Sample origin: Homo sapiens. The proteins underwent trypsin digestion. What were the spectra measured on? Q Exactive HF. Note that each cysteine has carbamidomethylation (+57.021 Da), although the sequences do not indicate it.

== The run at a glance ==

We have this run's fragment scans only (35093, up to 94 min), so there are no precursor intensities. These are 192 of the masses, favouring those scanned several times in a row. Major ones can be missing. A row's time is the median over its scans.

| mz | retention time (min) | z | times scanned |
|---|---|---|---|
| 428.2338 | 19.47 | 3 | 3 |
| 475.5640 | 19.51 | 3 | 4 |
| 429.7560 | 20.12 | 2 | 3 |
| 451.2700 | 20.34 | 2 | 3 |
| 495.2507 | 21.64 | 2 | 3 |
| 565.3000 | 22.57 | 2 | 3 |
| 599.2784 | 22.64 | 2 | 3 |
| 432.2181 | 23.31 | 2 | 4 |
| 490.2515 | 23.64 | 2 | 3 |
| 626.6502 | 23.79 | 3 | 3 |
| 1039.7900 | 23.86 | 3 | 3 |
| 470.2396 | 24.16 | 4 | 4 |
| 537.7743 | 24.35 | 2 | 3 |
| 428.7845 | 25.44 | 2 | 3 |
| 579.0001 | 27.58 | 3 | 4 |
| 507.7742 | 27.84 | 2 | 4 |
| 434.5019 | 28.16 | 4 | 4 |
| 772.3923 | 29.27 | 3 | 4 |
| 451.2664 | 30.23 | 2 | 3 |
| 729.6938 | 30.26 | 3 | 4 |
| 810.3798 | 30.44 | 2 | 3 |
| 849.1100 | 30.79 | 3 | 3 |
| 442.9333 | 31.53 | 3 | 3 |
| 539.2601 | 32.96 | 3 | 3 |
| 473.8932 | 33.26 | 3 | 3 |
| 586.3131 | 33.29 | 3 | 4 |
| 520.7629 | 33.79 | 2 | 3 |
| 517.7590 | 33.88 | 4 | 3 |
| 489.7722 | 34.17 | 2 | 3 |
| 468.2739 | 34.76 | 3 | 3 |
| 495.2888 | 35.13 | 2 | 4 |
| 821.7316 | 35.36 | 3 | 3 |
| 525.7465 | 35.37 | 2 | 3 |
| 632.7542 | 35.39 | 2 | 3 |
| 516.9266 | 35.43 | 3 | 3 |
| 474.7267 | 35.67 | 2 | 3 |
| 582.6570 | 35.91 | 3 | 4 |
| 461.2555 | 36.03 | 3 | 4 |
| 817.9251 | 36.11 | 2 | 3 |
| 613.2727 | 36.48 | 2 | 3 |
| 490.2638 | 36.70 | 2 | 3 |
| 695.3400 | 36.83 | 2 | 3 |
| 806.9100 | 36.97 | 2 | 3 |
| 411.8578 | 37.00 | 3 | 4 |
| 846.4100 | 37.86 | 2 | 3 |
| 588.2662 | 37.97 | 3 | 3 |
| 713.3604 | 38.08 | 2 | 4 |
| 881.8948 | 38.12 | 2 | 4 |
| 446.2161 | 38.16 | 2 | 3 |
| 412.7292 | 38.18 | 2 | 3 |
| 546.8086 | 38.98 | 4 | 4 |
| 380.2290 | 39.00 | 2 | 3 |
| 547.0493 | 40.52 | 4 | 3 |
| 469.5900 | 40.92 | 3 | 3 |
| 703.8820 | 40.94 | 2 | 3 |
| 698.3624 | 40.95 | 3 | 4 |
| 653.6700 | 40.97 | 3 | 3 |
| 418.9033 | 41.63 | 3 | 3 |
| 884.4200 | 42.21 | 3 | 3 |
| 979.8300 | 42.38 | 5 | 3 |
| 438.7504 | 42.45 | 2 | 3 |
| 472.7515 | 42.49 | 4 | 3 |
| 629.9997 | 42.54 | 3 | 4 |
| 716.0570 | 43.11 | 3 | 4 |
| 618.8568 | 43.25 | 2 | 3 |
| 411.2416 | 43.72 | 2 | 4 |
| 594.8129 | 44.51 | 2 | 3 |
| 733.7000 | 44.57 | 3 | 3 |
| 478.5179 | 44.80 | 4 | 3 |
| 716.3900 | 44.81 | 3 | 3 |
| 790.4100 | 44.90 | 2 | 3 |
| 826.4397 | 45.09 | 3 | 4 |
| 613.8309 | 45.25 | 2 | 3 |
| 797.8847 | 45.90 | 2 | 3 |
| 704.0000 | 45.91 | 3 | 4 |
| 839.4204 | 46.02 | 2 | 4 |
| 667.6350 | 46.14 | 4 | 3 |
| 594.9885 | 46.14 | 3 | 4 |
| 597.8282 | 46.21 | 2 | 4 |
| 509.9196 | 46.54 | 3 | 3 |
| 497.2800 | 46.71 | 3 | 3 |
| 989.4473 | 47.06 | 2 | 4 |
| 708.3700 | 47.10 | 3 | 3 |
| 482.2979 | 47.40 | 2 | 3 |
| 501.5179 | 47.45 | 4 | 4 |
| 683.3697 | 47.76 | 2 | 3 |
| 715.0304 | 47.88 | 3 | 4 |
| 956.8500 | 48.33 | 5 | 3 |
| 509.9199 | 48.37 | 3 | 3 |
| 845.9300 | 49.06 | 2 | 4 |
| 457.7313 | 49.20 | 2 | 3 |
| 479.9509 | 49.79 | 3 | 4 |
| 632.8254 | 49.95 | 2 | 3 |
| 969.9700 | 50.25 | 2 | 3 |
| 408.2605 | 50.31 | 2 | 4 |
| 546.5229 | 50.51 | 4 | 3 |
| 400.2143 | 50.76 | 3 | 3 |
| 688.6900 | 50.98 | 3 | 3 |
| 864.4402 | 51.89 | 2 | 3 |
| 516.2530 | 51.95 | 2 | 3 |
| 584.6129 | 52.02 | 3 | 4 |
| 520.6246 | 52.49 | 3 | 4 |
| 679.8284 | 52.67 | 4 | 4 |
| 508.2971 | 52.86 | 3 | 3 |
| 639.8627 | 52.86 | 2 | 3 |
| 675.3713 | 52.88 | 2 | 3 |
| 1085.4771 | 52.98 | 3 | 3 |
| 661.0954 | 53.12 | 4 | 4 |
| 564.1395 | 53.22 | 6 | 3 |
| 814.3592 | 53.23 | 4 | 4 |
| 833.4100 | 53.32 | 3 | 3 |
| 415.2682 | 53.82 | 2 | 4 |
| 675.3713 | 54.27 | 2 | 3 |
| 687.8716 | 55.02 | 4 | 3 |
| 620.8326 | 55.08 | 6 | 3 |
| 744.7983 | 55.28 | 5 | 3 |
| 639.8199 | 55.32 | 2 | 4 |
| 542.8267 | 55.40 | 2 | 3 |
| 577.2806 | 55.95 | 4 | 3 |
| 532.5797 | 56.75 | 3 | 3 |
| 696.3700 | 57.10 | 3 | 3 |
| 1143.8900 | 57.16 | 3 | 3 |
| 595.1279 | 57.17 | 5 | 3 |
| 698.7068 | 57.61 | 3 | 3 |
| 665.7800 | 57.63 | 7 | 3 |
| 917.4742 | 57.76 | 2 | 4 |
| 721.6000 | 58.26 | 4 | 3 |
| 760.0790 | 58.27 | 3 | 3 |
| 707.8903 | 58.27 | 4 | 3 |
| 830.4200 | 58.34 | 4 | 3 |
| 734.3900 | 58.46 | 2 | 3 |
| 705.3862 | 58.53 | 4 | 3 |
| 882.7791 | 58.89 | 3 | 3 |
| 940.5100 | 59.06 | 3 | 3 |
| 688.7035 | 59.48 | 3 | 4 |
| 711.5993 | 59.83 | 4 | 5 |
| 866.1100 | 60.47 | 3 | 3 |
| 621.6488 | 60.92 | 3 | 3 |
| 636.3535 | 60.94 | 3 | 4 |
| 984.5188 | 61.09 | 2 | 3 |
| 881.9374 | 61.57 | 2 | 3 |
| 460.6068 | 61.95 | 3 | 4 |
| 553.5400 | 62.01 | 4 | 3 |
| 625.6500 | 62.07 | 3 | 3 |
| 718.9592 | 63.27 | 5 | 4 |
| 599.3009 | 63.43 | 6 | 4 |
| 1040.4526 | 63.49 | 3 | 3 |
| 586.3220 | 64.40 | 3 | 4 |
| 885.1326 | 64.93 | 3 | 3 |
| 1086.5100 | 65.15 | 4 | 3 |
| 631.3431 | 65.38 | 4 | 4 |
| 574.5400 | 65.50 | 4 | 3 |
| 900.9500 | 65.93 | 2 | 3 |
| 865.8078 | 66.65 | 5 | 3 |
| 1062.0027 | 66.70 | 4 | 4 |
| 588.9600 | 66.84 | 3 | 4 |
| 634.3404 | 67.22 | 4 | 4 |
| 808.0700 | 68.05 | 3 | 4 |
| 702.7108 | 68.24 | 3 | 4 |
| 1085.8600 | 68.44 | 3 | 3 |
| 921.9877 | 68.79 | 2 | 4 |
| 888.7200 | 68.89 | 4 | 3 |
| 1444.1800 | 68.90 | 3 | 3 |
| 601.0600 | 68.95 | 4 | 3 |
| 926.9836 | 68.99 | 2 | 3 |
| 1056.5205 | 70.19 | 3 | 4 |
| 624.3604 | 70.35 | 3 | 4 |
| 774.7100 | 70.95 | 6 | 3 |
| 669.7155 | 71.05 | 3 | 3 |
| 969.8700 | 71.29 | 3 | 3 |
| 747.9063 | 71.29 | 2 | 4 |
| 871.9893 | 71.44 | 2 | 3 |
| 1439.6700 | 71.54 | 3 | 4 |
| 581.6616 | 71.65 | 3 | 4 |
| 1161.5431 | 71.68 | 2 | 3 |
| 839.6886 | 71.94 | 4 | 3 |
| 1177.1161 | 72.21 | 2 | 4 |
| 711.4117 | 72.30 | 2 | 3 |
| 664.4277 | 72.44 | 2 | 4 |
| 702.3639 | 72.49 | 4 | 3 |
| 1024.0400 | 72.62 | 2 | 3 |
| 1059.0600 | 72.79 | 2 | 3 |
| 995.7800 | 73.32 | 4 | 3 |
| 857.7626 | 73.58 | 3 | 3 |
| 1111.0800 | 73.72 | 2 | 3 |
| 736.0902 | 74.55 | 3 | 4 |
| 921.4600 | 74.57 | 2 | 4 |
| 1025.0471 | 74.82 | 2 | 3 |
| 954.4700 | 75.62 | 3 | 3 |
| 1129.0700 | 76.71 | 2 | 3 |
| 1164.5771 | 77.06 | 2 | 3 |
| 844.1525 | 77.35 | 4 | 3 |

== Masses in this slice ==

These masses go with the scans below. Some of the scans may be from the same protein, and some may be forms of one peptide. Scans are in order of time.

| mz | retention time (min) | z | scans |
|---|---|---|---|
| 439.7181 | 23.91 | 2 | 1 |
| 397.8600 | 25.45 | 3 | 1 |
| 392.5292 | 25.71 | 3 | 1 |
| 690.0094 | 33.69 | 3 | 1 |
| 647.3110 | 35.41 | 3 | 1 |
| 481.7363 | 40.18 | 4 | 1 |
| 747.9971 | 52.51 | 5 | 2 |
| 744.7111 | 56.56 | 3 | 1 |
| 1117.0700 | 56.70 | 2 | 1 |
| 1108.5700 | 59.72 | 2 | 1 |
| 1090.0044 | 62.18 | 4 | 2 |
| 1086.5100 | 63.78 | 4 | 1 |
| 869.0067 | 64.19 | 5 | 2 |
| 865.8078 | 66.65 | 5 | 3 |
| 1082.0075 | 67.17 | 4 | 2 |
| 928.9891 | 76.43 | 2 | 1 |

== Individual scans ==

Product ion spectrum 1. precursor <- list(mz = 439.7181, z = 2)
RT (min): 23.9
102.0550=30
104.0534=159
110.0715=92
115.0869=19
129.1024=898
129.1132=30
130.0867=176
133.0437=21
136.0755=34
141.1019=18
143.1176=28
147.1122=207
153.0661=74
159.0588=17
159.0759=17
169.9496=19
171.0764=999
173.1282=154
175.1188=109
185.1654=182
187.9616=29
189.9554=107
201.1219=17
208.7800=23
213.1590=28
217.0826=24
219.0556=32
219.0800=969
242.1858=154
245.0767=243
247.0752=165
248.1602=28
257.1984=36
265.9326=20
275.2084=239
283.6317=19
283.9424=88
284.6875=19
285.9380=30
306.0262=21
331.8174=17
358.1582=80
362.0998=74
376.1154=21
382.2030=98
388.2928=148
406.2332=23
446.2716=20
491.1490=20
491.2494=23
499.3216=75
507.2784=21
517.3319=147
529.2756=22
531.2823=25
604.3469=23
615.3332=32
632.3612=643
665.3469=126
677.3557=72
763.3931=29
Explained peaks: 147.1122 -> y1 +K, 275.2084 -> y2 +K, 388.2928 -> y3 +L, 517.3319 -> y4 +E, 632.3612 -> y5 +D, 763.3931 -> y6 +M, 382.2030 -> y6(2+), 247.0752 -> b2 +DM, 362.0998 -> b3 +D, 491.1490 -> b4 +E, 129.1024 -> y1-H2O, 130.0867 -> y1-NH3, 257.1984 -> y2-H2O, 499.3216 -> y4-H2O, 615.3332 -> y5-NH3, 358.1582 -> b6-NH3(2+), 219.0800 -> a2, 217.0826 -> int(DE-CO), 242.1858 -> int(LK), 245.0767 -> int(DE), 376.1154 -> int(MDE), 102.0550 -> imm E, 104.0534 -> imm M
Call: DMDELKK, 0.99

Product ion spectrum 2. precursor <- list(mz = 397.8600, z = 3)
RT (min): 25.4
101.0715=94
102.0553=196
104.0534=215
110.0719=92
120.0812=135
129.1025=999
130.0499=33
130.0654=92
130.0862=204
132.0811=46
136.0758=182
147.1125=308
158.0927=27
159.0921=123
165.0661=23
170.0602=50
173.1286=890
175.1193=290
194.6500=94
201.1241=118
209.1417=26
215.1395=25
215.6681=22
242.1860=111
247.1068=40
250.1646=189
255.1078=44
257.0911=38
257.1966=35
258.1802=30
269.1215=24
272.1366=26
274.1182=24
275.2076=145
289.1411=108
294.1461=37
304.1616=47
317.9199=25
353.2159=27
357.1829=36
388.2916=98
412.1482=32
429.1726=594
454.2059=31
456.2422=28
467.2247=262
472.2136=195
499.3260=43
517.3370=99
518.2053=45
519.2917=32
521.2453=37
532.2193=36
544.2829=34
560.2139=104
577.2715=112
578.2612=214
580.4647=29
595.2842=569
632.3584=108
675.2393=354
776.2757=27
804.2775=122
Explained peaks: 147.1125 -> y1 +K, 275.2076 -> y2 +K, 388.2916 -> y3 +L, 194.6500 -> y3(2+), 517.3370 -> y4 +E, 632.3584 -> y5 +D, 429.1726 -> b3 +[Acetyl]-DRD, 560.2139 -> b4 +M, 675.2393 -> b5 +D, 804.2775 -> b6 +E, 129.1025 -> y1-H2O, 130.0862 -> y1-NH3, 257.1966 -> y2-H2O, 258.1802 -> y2-NH3, 499.3260 -> y4-H2O, 250.1646 -> y4-H2O(2+), 412.1482 -> b3-NH3, 130.0499 -> a1, 532.2193 -> a4, 518.2053 -> int(RDMD), 102.0553 -> imm E, 104.0534 -> imm M
Call: [Acetyl]-DRDMDELKK, 0.40

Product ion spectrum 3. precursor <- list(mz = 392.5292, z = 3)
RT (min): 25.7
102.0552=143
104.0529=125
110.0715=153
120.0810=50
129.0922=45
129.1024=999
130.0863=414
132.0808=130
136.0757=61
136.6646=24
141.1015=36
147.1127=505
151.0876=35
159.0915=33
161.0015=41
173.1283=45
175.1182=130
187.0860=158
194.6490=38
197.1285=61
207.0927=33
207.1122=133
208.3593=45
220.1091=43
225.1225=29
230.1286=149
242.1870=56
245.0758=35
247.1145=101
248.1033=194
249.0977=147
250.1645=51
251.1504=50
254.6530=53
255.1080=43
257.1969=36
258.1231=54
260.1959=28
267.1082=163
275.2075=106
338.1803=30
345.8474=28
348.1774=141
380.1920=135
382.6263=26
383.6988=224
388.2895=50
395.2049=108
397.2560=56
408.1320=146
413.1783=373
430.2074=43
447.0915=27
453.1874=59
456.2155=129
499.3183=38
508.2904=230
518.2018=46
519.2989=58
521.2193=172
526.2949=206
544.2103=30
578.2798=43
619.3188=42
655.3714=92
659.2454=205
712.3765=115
Explained peaks: 147.1127 -> y1 +K, 275.2075 -> y2 +K, 388.2895 -> y3 +L, 194.6490 -> y3(2+), 413.1783 -> b3 +[Delta:H(2)C(2)]-DRD, 207.0927 -> b3(2+), 659.2454 -> b5 +MD, 129.1024 -> y1-H2O, 130.0863 -> y1-NH3, 257.1969 -> y2-H2O, 499.3183 -> y4-H2O, 250.1645 -> y4-H2O(2+), 518.2018 -> int(RDMD), 102.0552 -> imm E, 104.0529 -> imm M
Call: [Delta:H(2)C(2)]-DRDMDELKK, 0.45

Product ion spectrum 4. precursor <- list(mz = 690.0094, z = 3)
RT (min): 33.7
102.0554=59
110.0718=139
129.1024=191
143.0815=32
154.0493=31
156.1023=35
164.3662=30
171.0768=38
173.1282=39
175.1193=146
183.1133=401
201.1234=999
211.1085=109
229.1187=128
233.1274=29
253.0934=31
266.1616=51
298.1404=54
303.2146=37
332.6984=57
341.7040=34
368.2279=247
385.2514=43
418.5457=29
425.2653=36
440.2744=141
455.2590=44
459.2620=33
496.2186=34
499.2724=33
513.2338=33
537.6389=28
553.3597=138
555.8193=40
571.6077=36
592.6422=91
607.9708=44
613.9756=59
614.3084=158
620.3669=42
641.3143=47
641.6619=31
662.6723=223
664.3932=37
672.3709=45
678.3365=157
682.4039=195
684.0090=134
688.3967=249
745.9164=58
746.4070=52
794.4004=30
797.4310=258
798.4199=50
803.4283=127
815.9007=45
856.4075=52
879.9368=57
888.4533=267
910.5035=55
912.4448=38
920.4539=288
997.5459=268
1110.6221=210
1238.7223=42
Explained peaks: 303.2146 -> y2 +RK, 440.2744 -> y3 +H, 553.3597 -> y4 +L, 682.4039 -> y5 +E, 341.7040 -> y5(2+), 797.4310 -> y6 +D, 910.5035 -> y7 +L, 997.5459 -> y8 +S, 499.2724 -> y8(2+), 1110.6221 -> y9 +L, 555.8193 -> y9(2+), 1238.7223 -> y10 +K, 688.3967 -> y11(2+) +H, 745.9164 -> y12(2+) +D, 803.4283 -> y13(2+) +D, 920.4539 -> y15(2+) +SM[Oxidation], 613.9756 -> y15(3+), 229.1187 -> b2 +EV, 129.1024 -> y1-H2O, 664.3932 -> y5-H2O, 332.6984 -> y5-H2O(2+), 888.4533 -> y15-CH4SO(2+), 211.1085 -> b2-H2O, 298.1404 -> b3-H2O, 102.0554 -> a1, 201.1234 -> a2, 684.0090 -> p-H2O(3+), 253.0934 -> int(DH), 266.1616 -> int(HK), 496.2186 -> int(DDHK), 110.0718 -> imm H
Call: EVSM[Oxidation]DDHKLSLDELHRK, 0.99

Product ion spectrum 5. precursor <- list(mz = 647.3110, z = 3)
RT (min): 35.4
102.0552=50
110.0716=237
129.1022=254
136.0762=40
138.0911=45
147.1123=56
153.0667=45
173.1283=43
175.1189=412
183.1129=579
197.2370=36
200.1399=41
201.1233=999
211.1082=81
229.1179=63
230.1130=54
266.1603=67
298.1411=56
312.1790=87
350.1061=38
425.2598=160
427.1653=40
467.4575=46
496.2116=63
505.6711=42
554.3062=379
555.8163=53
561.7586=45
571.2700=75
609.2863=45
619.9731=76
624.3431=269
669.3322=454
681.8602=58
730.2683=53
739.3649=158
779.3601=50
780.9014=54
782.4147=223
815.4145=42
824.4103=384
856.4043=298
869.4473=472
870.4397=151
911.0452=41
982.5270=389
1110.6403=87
Relative to scan 4, this peptide measures about 128.10 Da lighter. Recurring here: that scan's b2. Shifted by that mass: scan 4's y2 to 175.1189 (y1 here), y3 to 312.1790 (y2 here), y4 to 425.2598 (y3 here), y5 to 554.3062 (y4 here), y6 to 669.3322 (y5 here).
Explained peaks: 175.1189 -> y1 +R, 312.1790 -> y2 +H, 425.2598 -> y3 +L, 554.3062 -> y4 +E, 669.3322 -> y5 +D, 782.4147 -> y6 +L, 869.4473 -> y7 +S, 982.5270 -> y8 +L, 1110.6403 -> y9 +K, 555.8163 -> y9(2+), 624.3431 -> y10(2+) +H, 681.8602 -> y11(2+) +D, 739.3649 -> y12(2+) +D, 856.4043 -> y14(2+) +SM[Oxidation], 571.2700 -> y14(3+), 229.1179 -> b2 +EV, 824.4103 -> y14-CH4SO(2+), 211.1082 -> b2-H2O, 298.1411 -> b3-H2O, 102.0552 -> a1, 201.1233 -> a2, 266.1603 -> int(HK), 496.2116 -> int(DDHK), 110.0716 -> imm H
Call: EVSM[Oxidation]DDHKLSLDELHR, 0.99

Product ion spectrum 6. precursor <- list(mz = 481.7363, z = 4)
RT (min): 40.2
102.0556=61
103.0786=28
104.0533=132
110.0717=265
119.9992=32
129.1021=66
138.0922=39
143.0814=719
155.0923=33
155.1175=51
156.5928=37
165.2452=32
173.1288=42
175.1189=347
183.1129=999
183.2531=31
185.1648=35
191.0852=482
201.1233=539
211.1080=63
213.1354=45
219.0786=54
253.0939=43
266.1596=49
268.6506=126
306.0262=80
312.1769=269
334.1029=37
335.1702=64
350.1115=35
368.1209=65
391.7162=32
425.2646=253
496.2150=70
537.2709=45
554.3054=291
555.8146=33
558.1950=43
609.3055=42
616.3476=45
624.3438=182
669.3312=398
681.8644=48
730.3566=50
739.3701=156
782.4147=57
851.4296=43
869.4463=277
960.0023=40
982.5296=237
Against scan 5, the neutral mass is about 16.00 Da lighter. Shared peaks include that scan's y5, y6, y7, y8, y9(2+), y10(2+), y11(2+) and y12(2+).
Explained peaks: 175.1189 -> y1 +R, 312.1769 -> y2 +H, 156.5928 -> y2(2+), 425.2646 -> y3 +L, 213.1354 -> y3(2+), 554.3054 -> y4 +E, 669.3312 -> y5 +D, 335.1702 -> y5(2+), 782.4147 -> y6 +L, 391.7162 -> y6(2+), 869.4463 -> y7 +S, 982.5296 -> y8 +L, 555.8146 -> y9(2+) +K, 624.3438 -> y10(2+) +H, 681.8644 -> y11(2+) +D, 739.3701 -> y12(2+) +D, 537.2709 -> y4-NH3, 268.6506 -> y4-H2O(2+), 851.4296 -> y7-H2O, 730.3566 -> y12-H2O(2+), 211.1080 -> b2-H2O, 102.0556 -> a1, 201.1233 -> a2, 191.0852 -> int(SM-CO), 219.0786 -> int(SM), 253.0939 -> int(DH), 266.1596 -> int(HK), 368.1209 -> int(DDH), 496.2150 -> int(DDHK), 104.0533 -> imm M, 110.0717 -> imm H
Call: EVSMDDHKLSLDELHR, 0.99

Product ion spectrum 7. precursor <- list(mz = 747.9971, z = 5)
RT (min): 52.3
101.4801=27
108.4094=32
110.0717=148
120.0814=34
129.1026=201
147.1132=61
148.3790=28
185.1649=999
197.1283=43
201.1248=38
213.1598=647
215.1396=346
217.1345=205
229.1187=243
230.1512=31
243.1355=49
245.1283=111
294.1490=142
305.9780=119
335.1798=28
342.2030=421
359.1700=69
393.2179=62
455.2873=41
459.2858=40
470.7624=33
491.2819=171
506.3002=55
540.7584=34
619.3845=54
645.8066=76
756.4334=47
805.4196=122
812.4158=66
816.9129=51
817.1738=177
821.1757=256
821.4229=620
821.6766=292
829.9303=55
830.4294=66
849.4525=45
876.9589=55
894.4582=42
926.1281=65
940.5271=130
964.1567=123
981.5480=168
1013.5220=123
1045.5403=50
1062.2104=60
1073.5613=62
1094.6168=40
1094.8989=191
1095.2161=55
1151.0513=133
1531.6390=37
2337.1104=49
Explained peaks: 147.1132 -> y1 +K, 294.1490 -> y2 +M[Oxidation], 393.2179 -> y3 +V, 506.3002 -> y4 +L, 619.3845 -> y5 +L, 981.5480 -> y8 +PQH, 491.2819 -> y8(2+), 812.4158 -> y14(2+), 1062.2104 -> y27(3+), 213.1598 -> b2 +IV, 342.2030 -> b3 +E, 455.2873 -> b4 +I, 129.1026 -> y1-H2O, 230.1512 -> y2-CH4SO, 459.2858 -> y8-CH4SO(2+), 185.1649 -> a2, 201.1248 -> int(LS), 215.1396 -> int(EI-CO), 217.1345 -> int(PF-CO), 229.1187 -> int(VE), 243.1355 -> int(EI), 245.1283 -> int(PF), 359.1700 -> int(PFN), 110.0717 -> imm H, 120.0814 -> imm F
Call: IVEIPFNSTNKYQLSIHKNPNTSEPQHLLVM[Oxidation]K, 0.90

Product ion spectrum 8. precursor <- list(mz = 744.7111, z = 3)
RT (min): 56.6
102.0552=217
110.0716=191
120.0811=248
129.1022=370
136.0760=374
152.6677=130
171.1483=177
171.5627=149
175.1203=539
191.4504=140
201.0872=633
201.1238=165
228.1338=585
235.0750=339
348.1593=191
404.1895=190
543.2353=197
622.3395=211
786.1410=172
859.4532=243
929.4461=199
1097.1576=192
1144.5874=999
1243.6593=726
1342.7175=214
Explained peaks: 175.1203 -> y1 +R, 404.1895 -> y4 +GGD, 859.4532 -> y8, 1144.5874 -> y11 +GDL, 1243.6593 -> y12 +V, 622.3395 -> y12(2+), 1342.7175 -> y13 +V, 235.0750 -> b2 +M[Oxidation]S, 348.1593 -> b3 +I, 201.0872 -> int(AE), 201.1238 -> int(SI), 228.1338 -> int(IN), 102.0552 -> imm E
Call: M[Oxidation]SINAEEVVVGDLVEVKGGDR, 0.90

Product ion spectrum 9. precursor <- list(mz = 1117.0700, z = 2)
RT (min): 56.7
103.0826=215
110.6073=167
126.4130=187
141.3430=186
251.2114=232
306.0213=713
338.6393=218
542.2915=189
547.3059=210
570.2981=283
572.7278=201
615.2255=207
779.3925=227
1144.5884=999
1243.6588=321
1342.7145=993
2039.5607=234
Explained peaks: 1144.5884 -> y11, 1243.6588 -> y12 +V, 1342.7145 -> y13 +V
Call: M[Oxidation]SINAEEVVVGDLVEVKGGDR at M+1, 0.55

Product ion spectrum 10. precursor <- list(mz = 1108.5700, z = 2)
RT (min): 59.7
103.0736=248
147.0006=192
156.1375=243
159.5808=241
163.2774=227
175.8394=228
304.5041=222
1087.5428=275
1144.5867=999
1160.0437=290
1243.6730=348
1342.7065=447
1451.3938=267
Compared with scan 8, this peptide measures about 15.99 Da lighter. Shared peaks include that scan's y11, y12 and y13.
Explained peaks: 1144.5867 -> y11, 1243.6730 -> y12 +V, 1342.7065 -> y13 +V
Call: MSINAEEVVVGDLVEVKGGDR, 0.60

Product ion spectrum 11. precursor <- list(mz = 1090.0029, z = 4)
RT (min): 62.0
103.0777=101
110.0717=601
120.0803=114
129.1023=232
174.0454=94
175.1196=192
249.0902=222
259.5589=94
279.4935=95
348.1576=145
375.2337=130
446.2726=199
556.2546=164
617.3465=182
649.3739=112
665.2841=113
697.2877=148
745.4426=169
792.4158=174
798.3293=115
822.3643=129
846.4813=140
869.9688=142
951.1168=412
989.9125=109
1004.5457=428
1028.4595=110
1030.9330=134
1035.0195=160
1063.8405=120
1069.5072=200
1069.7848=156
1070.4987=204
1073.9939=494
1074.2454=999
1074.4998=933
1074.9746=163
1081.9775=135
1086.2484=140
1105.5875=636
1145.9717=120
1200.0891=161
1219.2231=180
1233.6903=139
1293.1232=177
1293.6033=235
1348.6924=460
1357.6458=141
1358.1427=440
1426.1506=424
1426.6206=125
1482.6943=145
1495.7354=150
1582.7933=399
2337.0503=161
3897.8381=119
Explained peaks: 175.1196 -> y1 +R, 375.2337 -> y3 +LS, 446.2726 -> y4 +A, 745.4426 -> y6 +WL, 846.4813 -> y7 +T, 1004.5457 -> y9 +SA, 1105.5875 -> y10 +T, 1233.6903 -> y11 +K, 617.3465 -> y11(2+), 1582.7933 -> y14 +SFD, 869.9688 -> y16(2+) +GV, 1200.0891 -> y22(2+), 1293.1232 -> y24(2+) +AD, 1357.6458 -> y25(2+) +E, 1426.1506 -> y26(2+) +H, 951.1168 -> y26(3+), 1482.6943 -> y27(2+) +I, 1069.5072 -> y29(3+) +NQ, 249.0902 -> b2 +M[Oxidation]T, 348.1576 -> b3 +V, 556.2546 -> b5 +AH, 697.2877 -> b11(2+), 822.3643 -> b13(2+) +IH, 1073.9939 -> p-CH4SO(4+), 110.0717 -> imm H, 120.0803 -> imm F, 1074.2454 -> p-CH4SO(4+) M+1, 1074.4998 -> p-CH4SO(4+) M+2, 1358.1427 -> y25(2+) M+1
Call: M[Oxidation]TVAHM[Oxidation]WFDNQIHEADTTENQSGVSFDKTSATWLALSR, 0.99

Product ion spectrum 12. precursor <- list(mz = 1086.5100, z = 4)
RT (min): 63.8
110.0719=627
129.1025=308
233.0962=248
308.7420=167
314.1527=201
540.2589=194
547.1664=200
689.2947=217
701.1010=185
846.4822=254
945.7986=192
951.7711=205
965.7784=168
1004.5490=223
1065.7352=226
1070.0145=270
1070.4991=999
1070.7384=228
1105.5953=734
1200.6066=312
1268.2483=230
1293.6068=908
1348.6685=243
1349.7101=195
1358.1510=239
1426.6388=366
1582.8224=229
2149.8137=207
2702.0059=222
Explained peaks: 846.4822 -> y7, 1004.5490 -> y9 +SA, 1105.5953 -> y10 +T, 1582.8224 -> y14, 233.0962 -> b2 +MT, 540.2589 -> b5 +VAH, 689.2947 -> b11(2+), 314.1527 -> b3-H2O, 110.0719 -> imm H
Call: MTVAHM[Oxidation]WFDNQIHEADTTENQSGVSFDKTSATWLALSR at M+2, 0.40; alternatively MTVAHM[Oxidation]WFDNQIHEADTTEN[Deamidated]QSGVSFDKTSATWLALSR at M+1, 0.15
A deamidated peptide is hard to tell from a heavier isotope of the unmodified one.

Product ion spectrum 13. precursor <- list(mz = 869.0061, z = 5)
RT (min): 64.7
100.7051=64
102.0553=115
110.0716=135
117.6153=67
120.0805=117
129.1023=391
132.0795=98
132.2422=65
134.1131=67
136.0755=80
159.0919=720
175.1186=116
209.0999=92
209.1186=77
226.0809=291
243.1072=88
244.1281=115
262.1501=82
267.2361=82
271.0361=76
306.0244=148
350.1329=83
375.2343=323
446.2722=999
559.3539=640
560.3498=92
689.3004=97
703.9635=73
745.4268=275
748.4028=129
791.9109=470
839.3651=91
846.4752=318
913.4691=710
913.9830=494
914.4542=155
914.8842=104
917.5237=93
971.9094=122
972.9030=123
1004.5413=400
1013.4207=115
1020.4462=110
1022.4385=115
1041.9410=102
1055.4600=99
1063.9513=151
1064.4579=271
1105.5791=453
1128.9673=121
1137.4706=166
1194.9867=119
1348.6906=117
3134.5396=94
Relative to scan 11, this peptide measures about 15.99 Da lighter. Shared peaks include scan 11's y1, y3, y4, y6, y7, y9 and y10. Shifted by that mass, divided by the ion's charge: that scan's b11(2+) to 689.3004.
Explained peaks: 175.1186 -> y1 +R, 262.1501 -> y2 +S, 375.2343 -> y3 +L, 446.2722 -> y4 +A, 559.3539 -> y5 +L, 745.4268 -> y6 +W, 846.4752 -> y7 +T, 917.5237 -> y8 +A, 1004.5413 -> y9 +S, 1105.5791 -> y10 +T, 748.4028 -> y13(2+) +FDK, 791.9109 -> y14(2+) +S, 913.4691 -> y17(2+) +SGV, 1020.4462 -> b8, 689.3004 -> b11(2+) +DNQ, 971.9094 -> b16(2+), 1022.4385 -> b17(2+) +T, 1137.4706 -> b19(2+) +TE, 839.3651 -> b21(3+) +NQ, 1013.4207 -> b17-H2O(2+), 1063.9513 -> b18-H2O(2+), 1064.4579 -> b18-NH3(2+), 1128.9673 -> b19-NH3(2+), 243.1072 -> int(NQ), 244.1281 -> int(DK), 350.1329 -> int(SFD), 102.0553 -> imm E, 110.0716 -> imm H, 120.0805 -> imm F, 159.0919 -> imm W
Call: MTVAHM[Oxidation]WFDNQIHEADTTENQSGVSFDKTSATWLALSR, 0.55; alternatively M[Oxidation]TVAHMWFDNQIHEADTTENQSGVSFDKTSATWLALSR, 0.35
Localization is not certain.

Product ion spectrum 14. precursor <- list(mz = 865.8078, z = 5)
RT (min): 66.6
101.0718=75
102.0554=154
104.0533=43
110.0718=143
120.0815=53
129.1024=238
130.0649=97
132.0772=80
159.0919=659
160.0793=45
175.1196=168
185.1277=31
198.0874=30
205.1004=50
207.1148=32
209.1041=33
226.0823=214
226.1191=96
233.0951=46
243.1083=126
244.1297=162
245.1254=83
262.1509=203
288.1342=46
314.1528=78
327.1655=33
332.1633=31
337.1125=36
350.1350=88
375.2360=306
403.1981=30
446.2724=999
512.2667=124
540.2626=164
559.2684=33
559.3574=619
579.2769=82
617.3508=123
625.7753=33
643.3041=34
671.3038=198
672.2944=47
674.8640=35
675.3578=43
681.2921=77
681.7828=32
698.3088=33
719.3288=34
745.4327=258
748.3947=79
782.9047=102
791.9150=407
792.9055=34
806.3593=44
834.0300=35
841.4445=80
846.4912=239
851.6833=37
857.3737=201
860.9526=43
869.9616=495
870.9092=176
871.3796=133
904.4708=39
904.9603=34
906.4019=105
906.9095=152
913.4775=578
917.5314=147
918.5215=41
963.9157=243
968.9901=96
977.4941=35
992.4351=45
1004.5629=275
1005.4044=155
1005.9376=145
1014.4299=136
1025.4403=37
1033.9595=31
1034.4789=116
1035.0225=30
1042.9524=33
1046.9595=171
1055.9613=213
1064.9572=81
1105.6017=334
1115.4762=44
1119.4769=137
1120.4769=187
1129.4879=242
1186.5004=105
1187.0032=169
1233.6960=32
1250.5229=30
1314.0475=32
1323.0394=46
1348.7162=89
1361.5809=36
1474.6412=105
Relative to scan 11, this peptide measures about 31.98 Da lighter. The peaks in common include scan 11's y4, y6, y7, y9, y10, y11, y11(2+) and y16(2+). Shifted by that mass, divided by the ion's charge: that scan's b11(2+) to 681.2921, b13(2+) to 806.3593.
Explained peaks: 175.1196 -> y1 +R, 262.1509 -> y2 +S, 375.2360 -> y3 +L, 446.2724 -> y4 +A, 559.3574 -> y5 +L, 745.4327 -> y6 +W, 846.4912 -> y7 +T, 917.5314 -> y8 +A, 1004.5629 -> y9 +S, 1105.6017 -> y10 +T, 1233.6960 -> y11 +K, 617.3508 -> y11(2+), 1348.7162 -> y12 +D, 674.8640 -> y12(2+), 748.3947 -> y13(2+) +F, 791.9150 -> y14(2+) +S, 841.4445 -> y15(2+) +V, 869.9616 -> y16(2+) +G, 913.4775 -> y17(2+) +S, 977.4941 -> y18(2+) +Q, 233.0951 -> b2 +MT, 332.1633 -> b3 +V, 403.1981 -> b4 +A, 540.2626 -> b5 +H, 671.3038 -> b6 +M, 857.3737 -> b7 +W, 1119.4769 -> b9 +FD, 1361.5809 -> b11 +NQ, 681.2921 -> b11(2+), 1474.6412 -> b12 +I, 806.3593 -> b13(2+) +H, 906.4019 -> b15(2+) +EA, 963.9157 -> b16(2+) +D, 1014.4299 -> b17(2+) +T, 1064.9572 -> b18(2+) +T, 1129.4879 -> b19(2+) +E, 1186.5004 -> b20(2+) +N, 1250.5229 -> b21(2+) +Q, 834.0300 -> b21(3+), 245.1254 -> y2-NH3, 782.9047 -> y14-H2O(2+), 860.9526 -> y16-H2O(2+), 904.4708 -> y17-H2O(2+), 904.9603 -> y17-NH3(2+), 968.9901 -> y18-NH3(2+), 314.1528 -> b3-H2O, 672.2944 -> b11-H2O(2+), 1005.9376 -> b17-NH3(2+), 1055.9613 -> b18-H2O(2+), 1120.4769 -> b19-H2O(2+), 1314.0475 -> b23-NH3(2+), 205.1004 -> a2, 512.2667 -> a5, 643.3041 -> a6, 185.1277 -> int(LA), 209.1041 -> int(AH), 243.1083 -> int(NQ), 244.1297 -> int(DK), 288.1342 -> int(TW), 350.1350 -> int(SFD), 101.0718 -> imm Q, 102.0554 -> imm E, 104.0533 -> imm M, 110.0718 -> imm H, 120.0815 -> imm F, 159.0919 -> imm W, 906.9095 -> b15(2+) M+1, 1187.0032 -> b20(2+) M+1
Call: MTVAHMWFDNQIHEADTTENQSGVSFDKTSATWLALSR, 0.99

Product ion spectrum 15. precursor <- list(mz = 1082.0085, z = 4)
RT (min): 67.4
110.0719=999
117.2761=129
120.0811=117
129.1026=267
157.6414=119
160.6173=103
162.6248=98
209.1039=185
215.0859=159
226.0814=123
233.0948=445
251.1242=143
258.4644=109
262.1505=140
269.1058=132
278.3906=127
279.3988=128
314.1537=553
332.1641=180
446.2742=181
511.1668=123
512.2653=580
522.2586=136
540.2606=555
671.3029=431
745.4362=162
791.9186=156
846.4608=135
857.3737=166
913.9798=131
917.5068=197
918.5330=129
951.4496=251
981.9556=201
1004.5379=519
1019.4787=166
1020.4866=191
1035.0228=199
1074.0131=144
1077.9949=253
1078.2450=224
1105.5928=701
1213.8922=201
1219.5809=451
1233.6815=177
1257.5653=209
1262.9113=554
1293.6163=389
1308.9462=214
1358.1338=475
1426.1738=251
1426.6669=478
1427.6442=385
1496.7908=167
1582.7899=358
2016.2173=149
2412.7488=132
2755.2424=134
The same neutral mass as scan 14, at another charge. Shared peaks include scan 14's b6, b7, y2, y4, y6, y10, y11 and y14(2+).
Explained peaks: 262.1505 -> y2 +SR, 446.2742 -> y4 +AL, 745.4362 -> y6 +WL, 917.5068 -> y8 +AT, 1004.5379 -> y9 +S, 1105.5928 -> y10 +T, 1233.6815 -> y11 +K, 791.9186 -> y14(2+) +SFD, 1426.1738 -> y26(2+), 233.0948 -> b2 +MT, 332.1641 -> b3 +V, 540.2606 -> b5 +AH, 671.3029 -> b6 +M, 857.3737 -> b7 +W, 215.0859 -> b2-H2O, 314.1537 -> b3-H2O, 522.2586 -> b5-H2O, 512.2653 -> a5, 209.1039 -> int(AH), 269.1058 -> int(HM), 110.0719 -> imm H, 120.0811 -> imm F, 1426.6669 -> y26(2+) M+1
Call: MTVAHMWFDNQIHEADTTENQSGVSFDKTSATWLALSR, 0.90

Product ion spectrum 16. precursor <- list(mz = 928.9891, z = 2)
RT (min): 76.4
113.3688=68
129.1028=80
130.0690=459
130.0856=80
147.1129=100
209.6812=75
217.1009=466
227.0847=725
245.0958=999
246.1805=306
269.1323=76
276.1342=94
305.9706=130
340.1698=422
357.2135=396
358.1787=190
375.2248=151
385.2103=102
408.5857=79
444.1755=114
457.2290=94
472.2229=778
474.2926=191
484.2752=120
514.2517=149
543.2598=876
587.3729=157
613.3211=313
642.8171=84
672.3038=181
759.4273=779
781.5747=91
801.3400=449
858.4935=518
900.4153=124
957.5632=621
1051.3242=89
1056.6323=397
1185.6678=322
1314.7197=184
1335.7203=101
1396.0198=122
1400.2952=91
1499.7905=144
Explained peaks: 147.1129 -> y1 +K, 246.1805 -> y2 +V, 375.2248 -> y3 +E, 474.2926 -> y4 +V, 587.3729 -> y5 +L, 759.4273 -> y7 +GD, 858.4935 -> y8 +V, 957.5632 -> y9 +V, 1056.6323 -> y10 +V, 1185.6678 -> y11 +E, 1314.7197 -> y12 +E, 1499.7905 -> y14 +NA, 245.0958 -> b2 +[Delta:H(2)C(2)]-MS, 358.1787 -> b3 +I, 472.2229 -> b4 +N, 543.2598 -> b5 +A, 672.3038 -> b6 +E, 801.3400 -> b7 +E, 900.4153 -> b8 +V, 129.1028 -> y1-H2O, 130.0856 -> y1-NH3, 357.2135 -> y3-H2O, 227.0847 -> b2-H2O, 340.1698 -> b3-H2O, 130.0690 -> a1, 217.1009 -> a2, 385.2103 -> int(VGDL), 444.1755 -> int(NAEE), 457.2290 -> int(EEVV)
Call: [Delta:H(2)C(2)]-MSINAEEVVVGDLVEVK, 0.90

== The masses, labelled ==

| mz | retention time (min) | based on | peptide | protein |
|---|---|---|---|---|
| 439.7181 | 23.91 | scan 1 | DMDELKK | ATP1A1 |
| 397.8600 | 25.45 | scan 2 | [Acetyl]-DRDMDELKK (only a guess) | ATP1A1, if the peptide is right |
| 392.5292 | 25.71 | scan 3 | [Delta:H(2)C(2)]-DRDMDELKK (only a guess) | ATP1A1, if the peptide is right |
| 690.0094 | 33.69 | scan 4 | EVSM[Oxidation]DDHKLSLDELHRK | ATP1A1 |
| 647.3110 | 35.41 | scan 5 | EVSM[Oxidation]DDHKLSLDELHR | ATP1A1 |
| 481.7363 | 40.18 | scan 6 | EVSMDDHKLSLDELHR | ATP1A1 |
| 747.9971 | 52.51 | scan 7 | IVEIPFNSTNKYQLSIHKNPNTSEPQHLLVM[Oxidation]K | ATP1A1 |
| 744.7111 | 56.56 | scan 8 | M[Oxidation]SINAEEVVVGDLVEVKGGDR | ATP1A1 |
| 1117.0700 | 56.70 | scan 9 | M[Oxidation]SINAEEVVVGDLVEVKGGDR at M+1 (uncertain) | ATP1A1, if the peptide is right |
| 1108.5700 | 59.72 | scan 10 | MSINAEEVVVGDLVEVKGGDR (uncertain) | ATP1A1, if the peptide is right |
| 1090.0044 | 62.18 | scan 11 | M[Oxidation]TVAHM[Oxidation]WFDNQIHEADTTENQSGVSFDKTSATWLALSR | ATP1A1 |
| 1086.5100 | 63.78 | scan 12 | MTVAHM[Oxidation]WFDNQIHEADTTENQSGVSFDKTSATWLALSR at M+2 (only a guess) | ATP1A1, if the peptide is right |
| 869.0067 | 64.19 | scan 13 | MTVAHM[Oxidation]WFDNQIHEADTTENQSGVSFDKTSATWLALSR (site uncertain) | ATP1A1 |
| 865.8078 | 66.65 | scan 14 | MTVAHMWFDNQIHEADTTENQSGVSFDKTSATWLALSR | ATP1A1 |
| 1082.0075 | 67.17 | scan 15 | MTVAHMWFDNQIHEADTTENQSGVSFDKTSATWLALSR | ATP1A1 |
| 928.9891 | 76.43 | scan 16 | [Delta:H(2)C(2)]-MSINAEEVVVGDLVEVK | ATP1A1 |

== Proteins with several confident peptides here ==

- Scans 1, 4, 5, 6, 7, 8, 11, 13, 14, 15 and 16: 7 peptides of Sodium/potassium-transporting ATPase subunit alpha-1 (ATP1A1, P05023). These scans cover residues 31-54, 178-198, 386-423 and 477-508 of its 1023 residues. Scans 2, 3, 9, 10 and 12 may belong here too.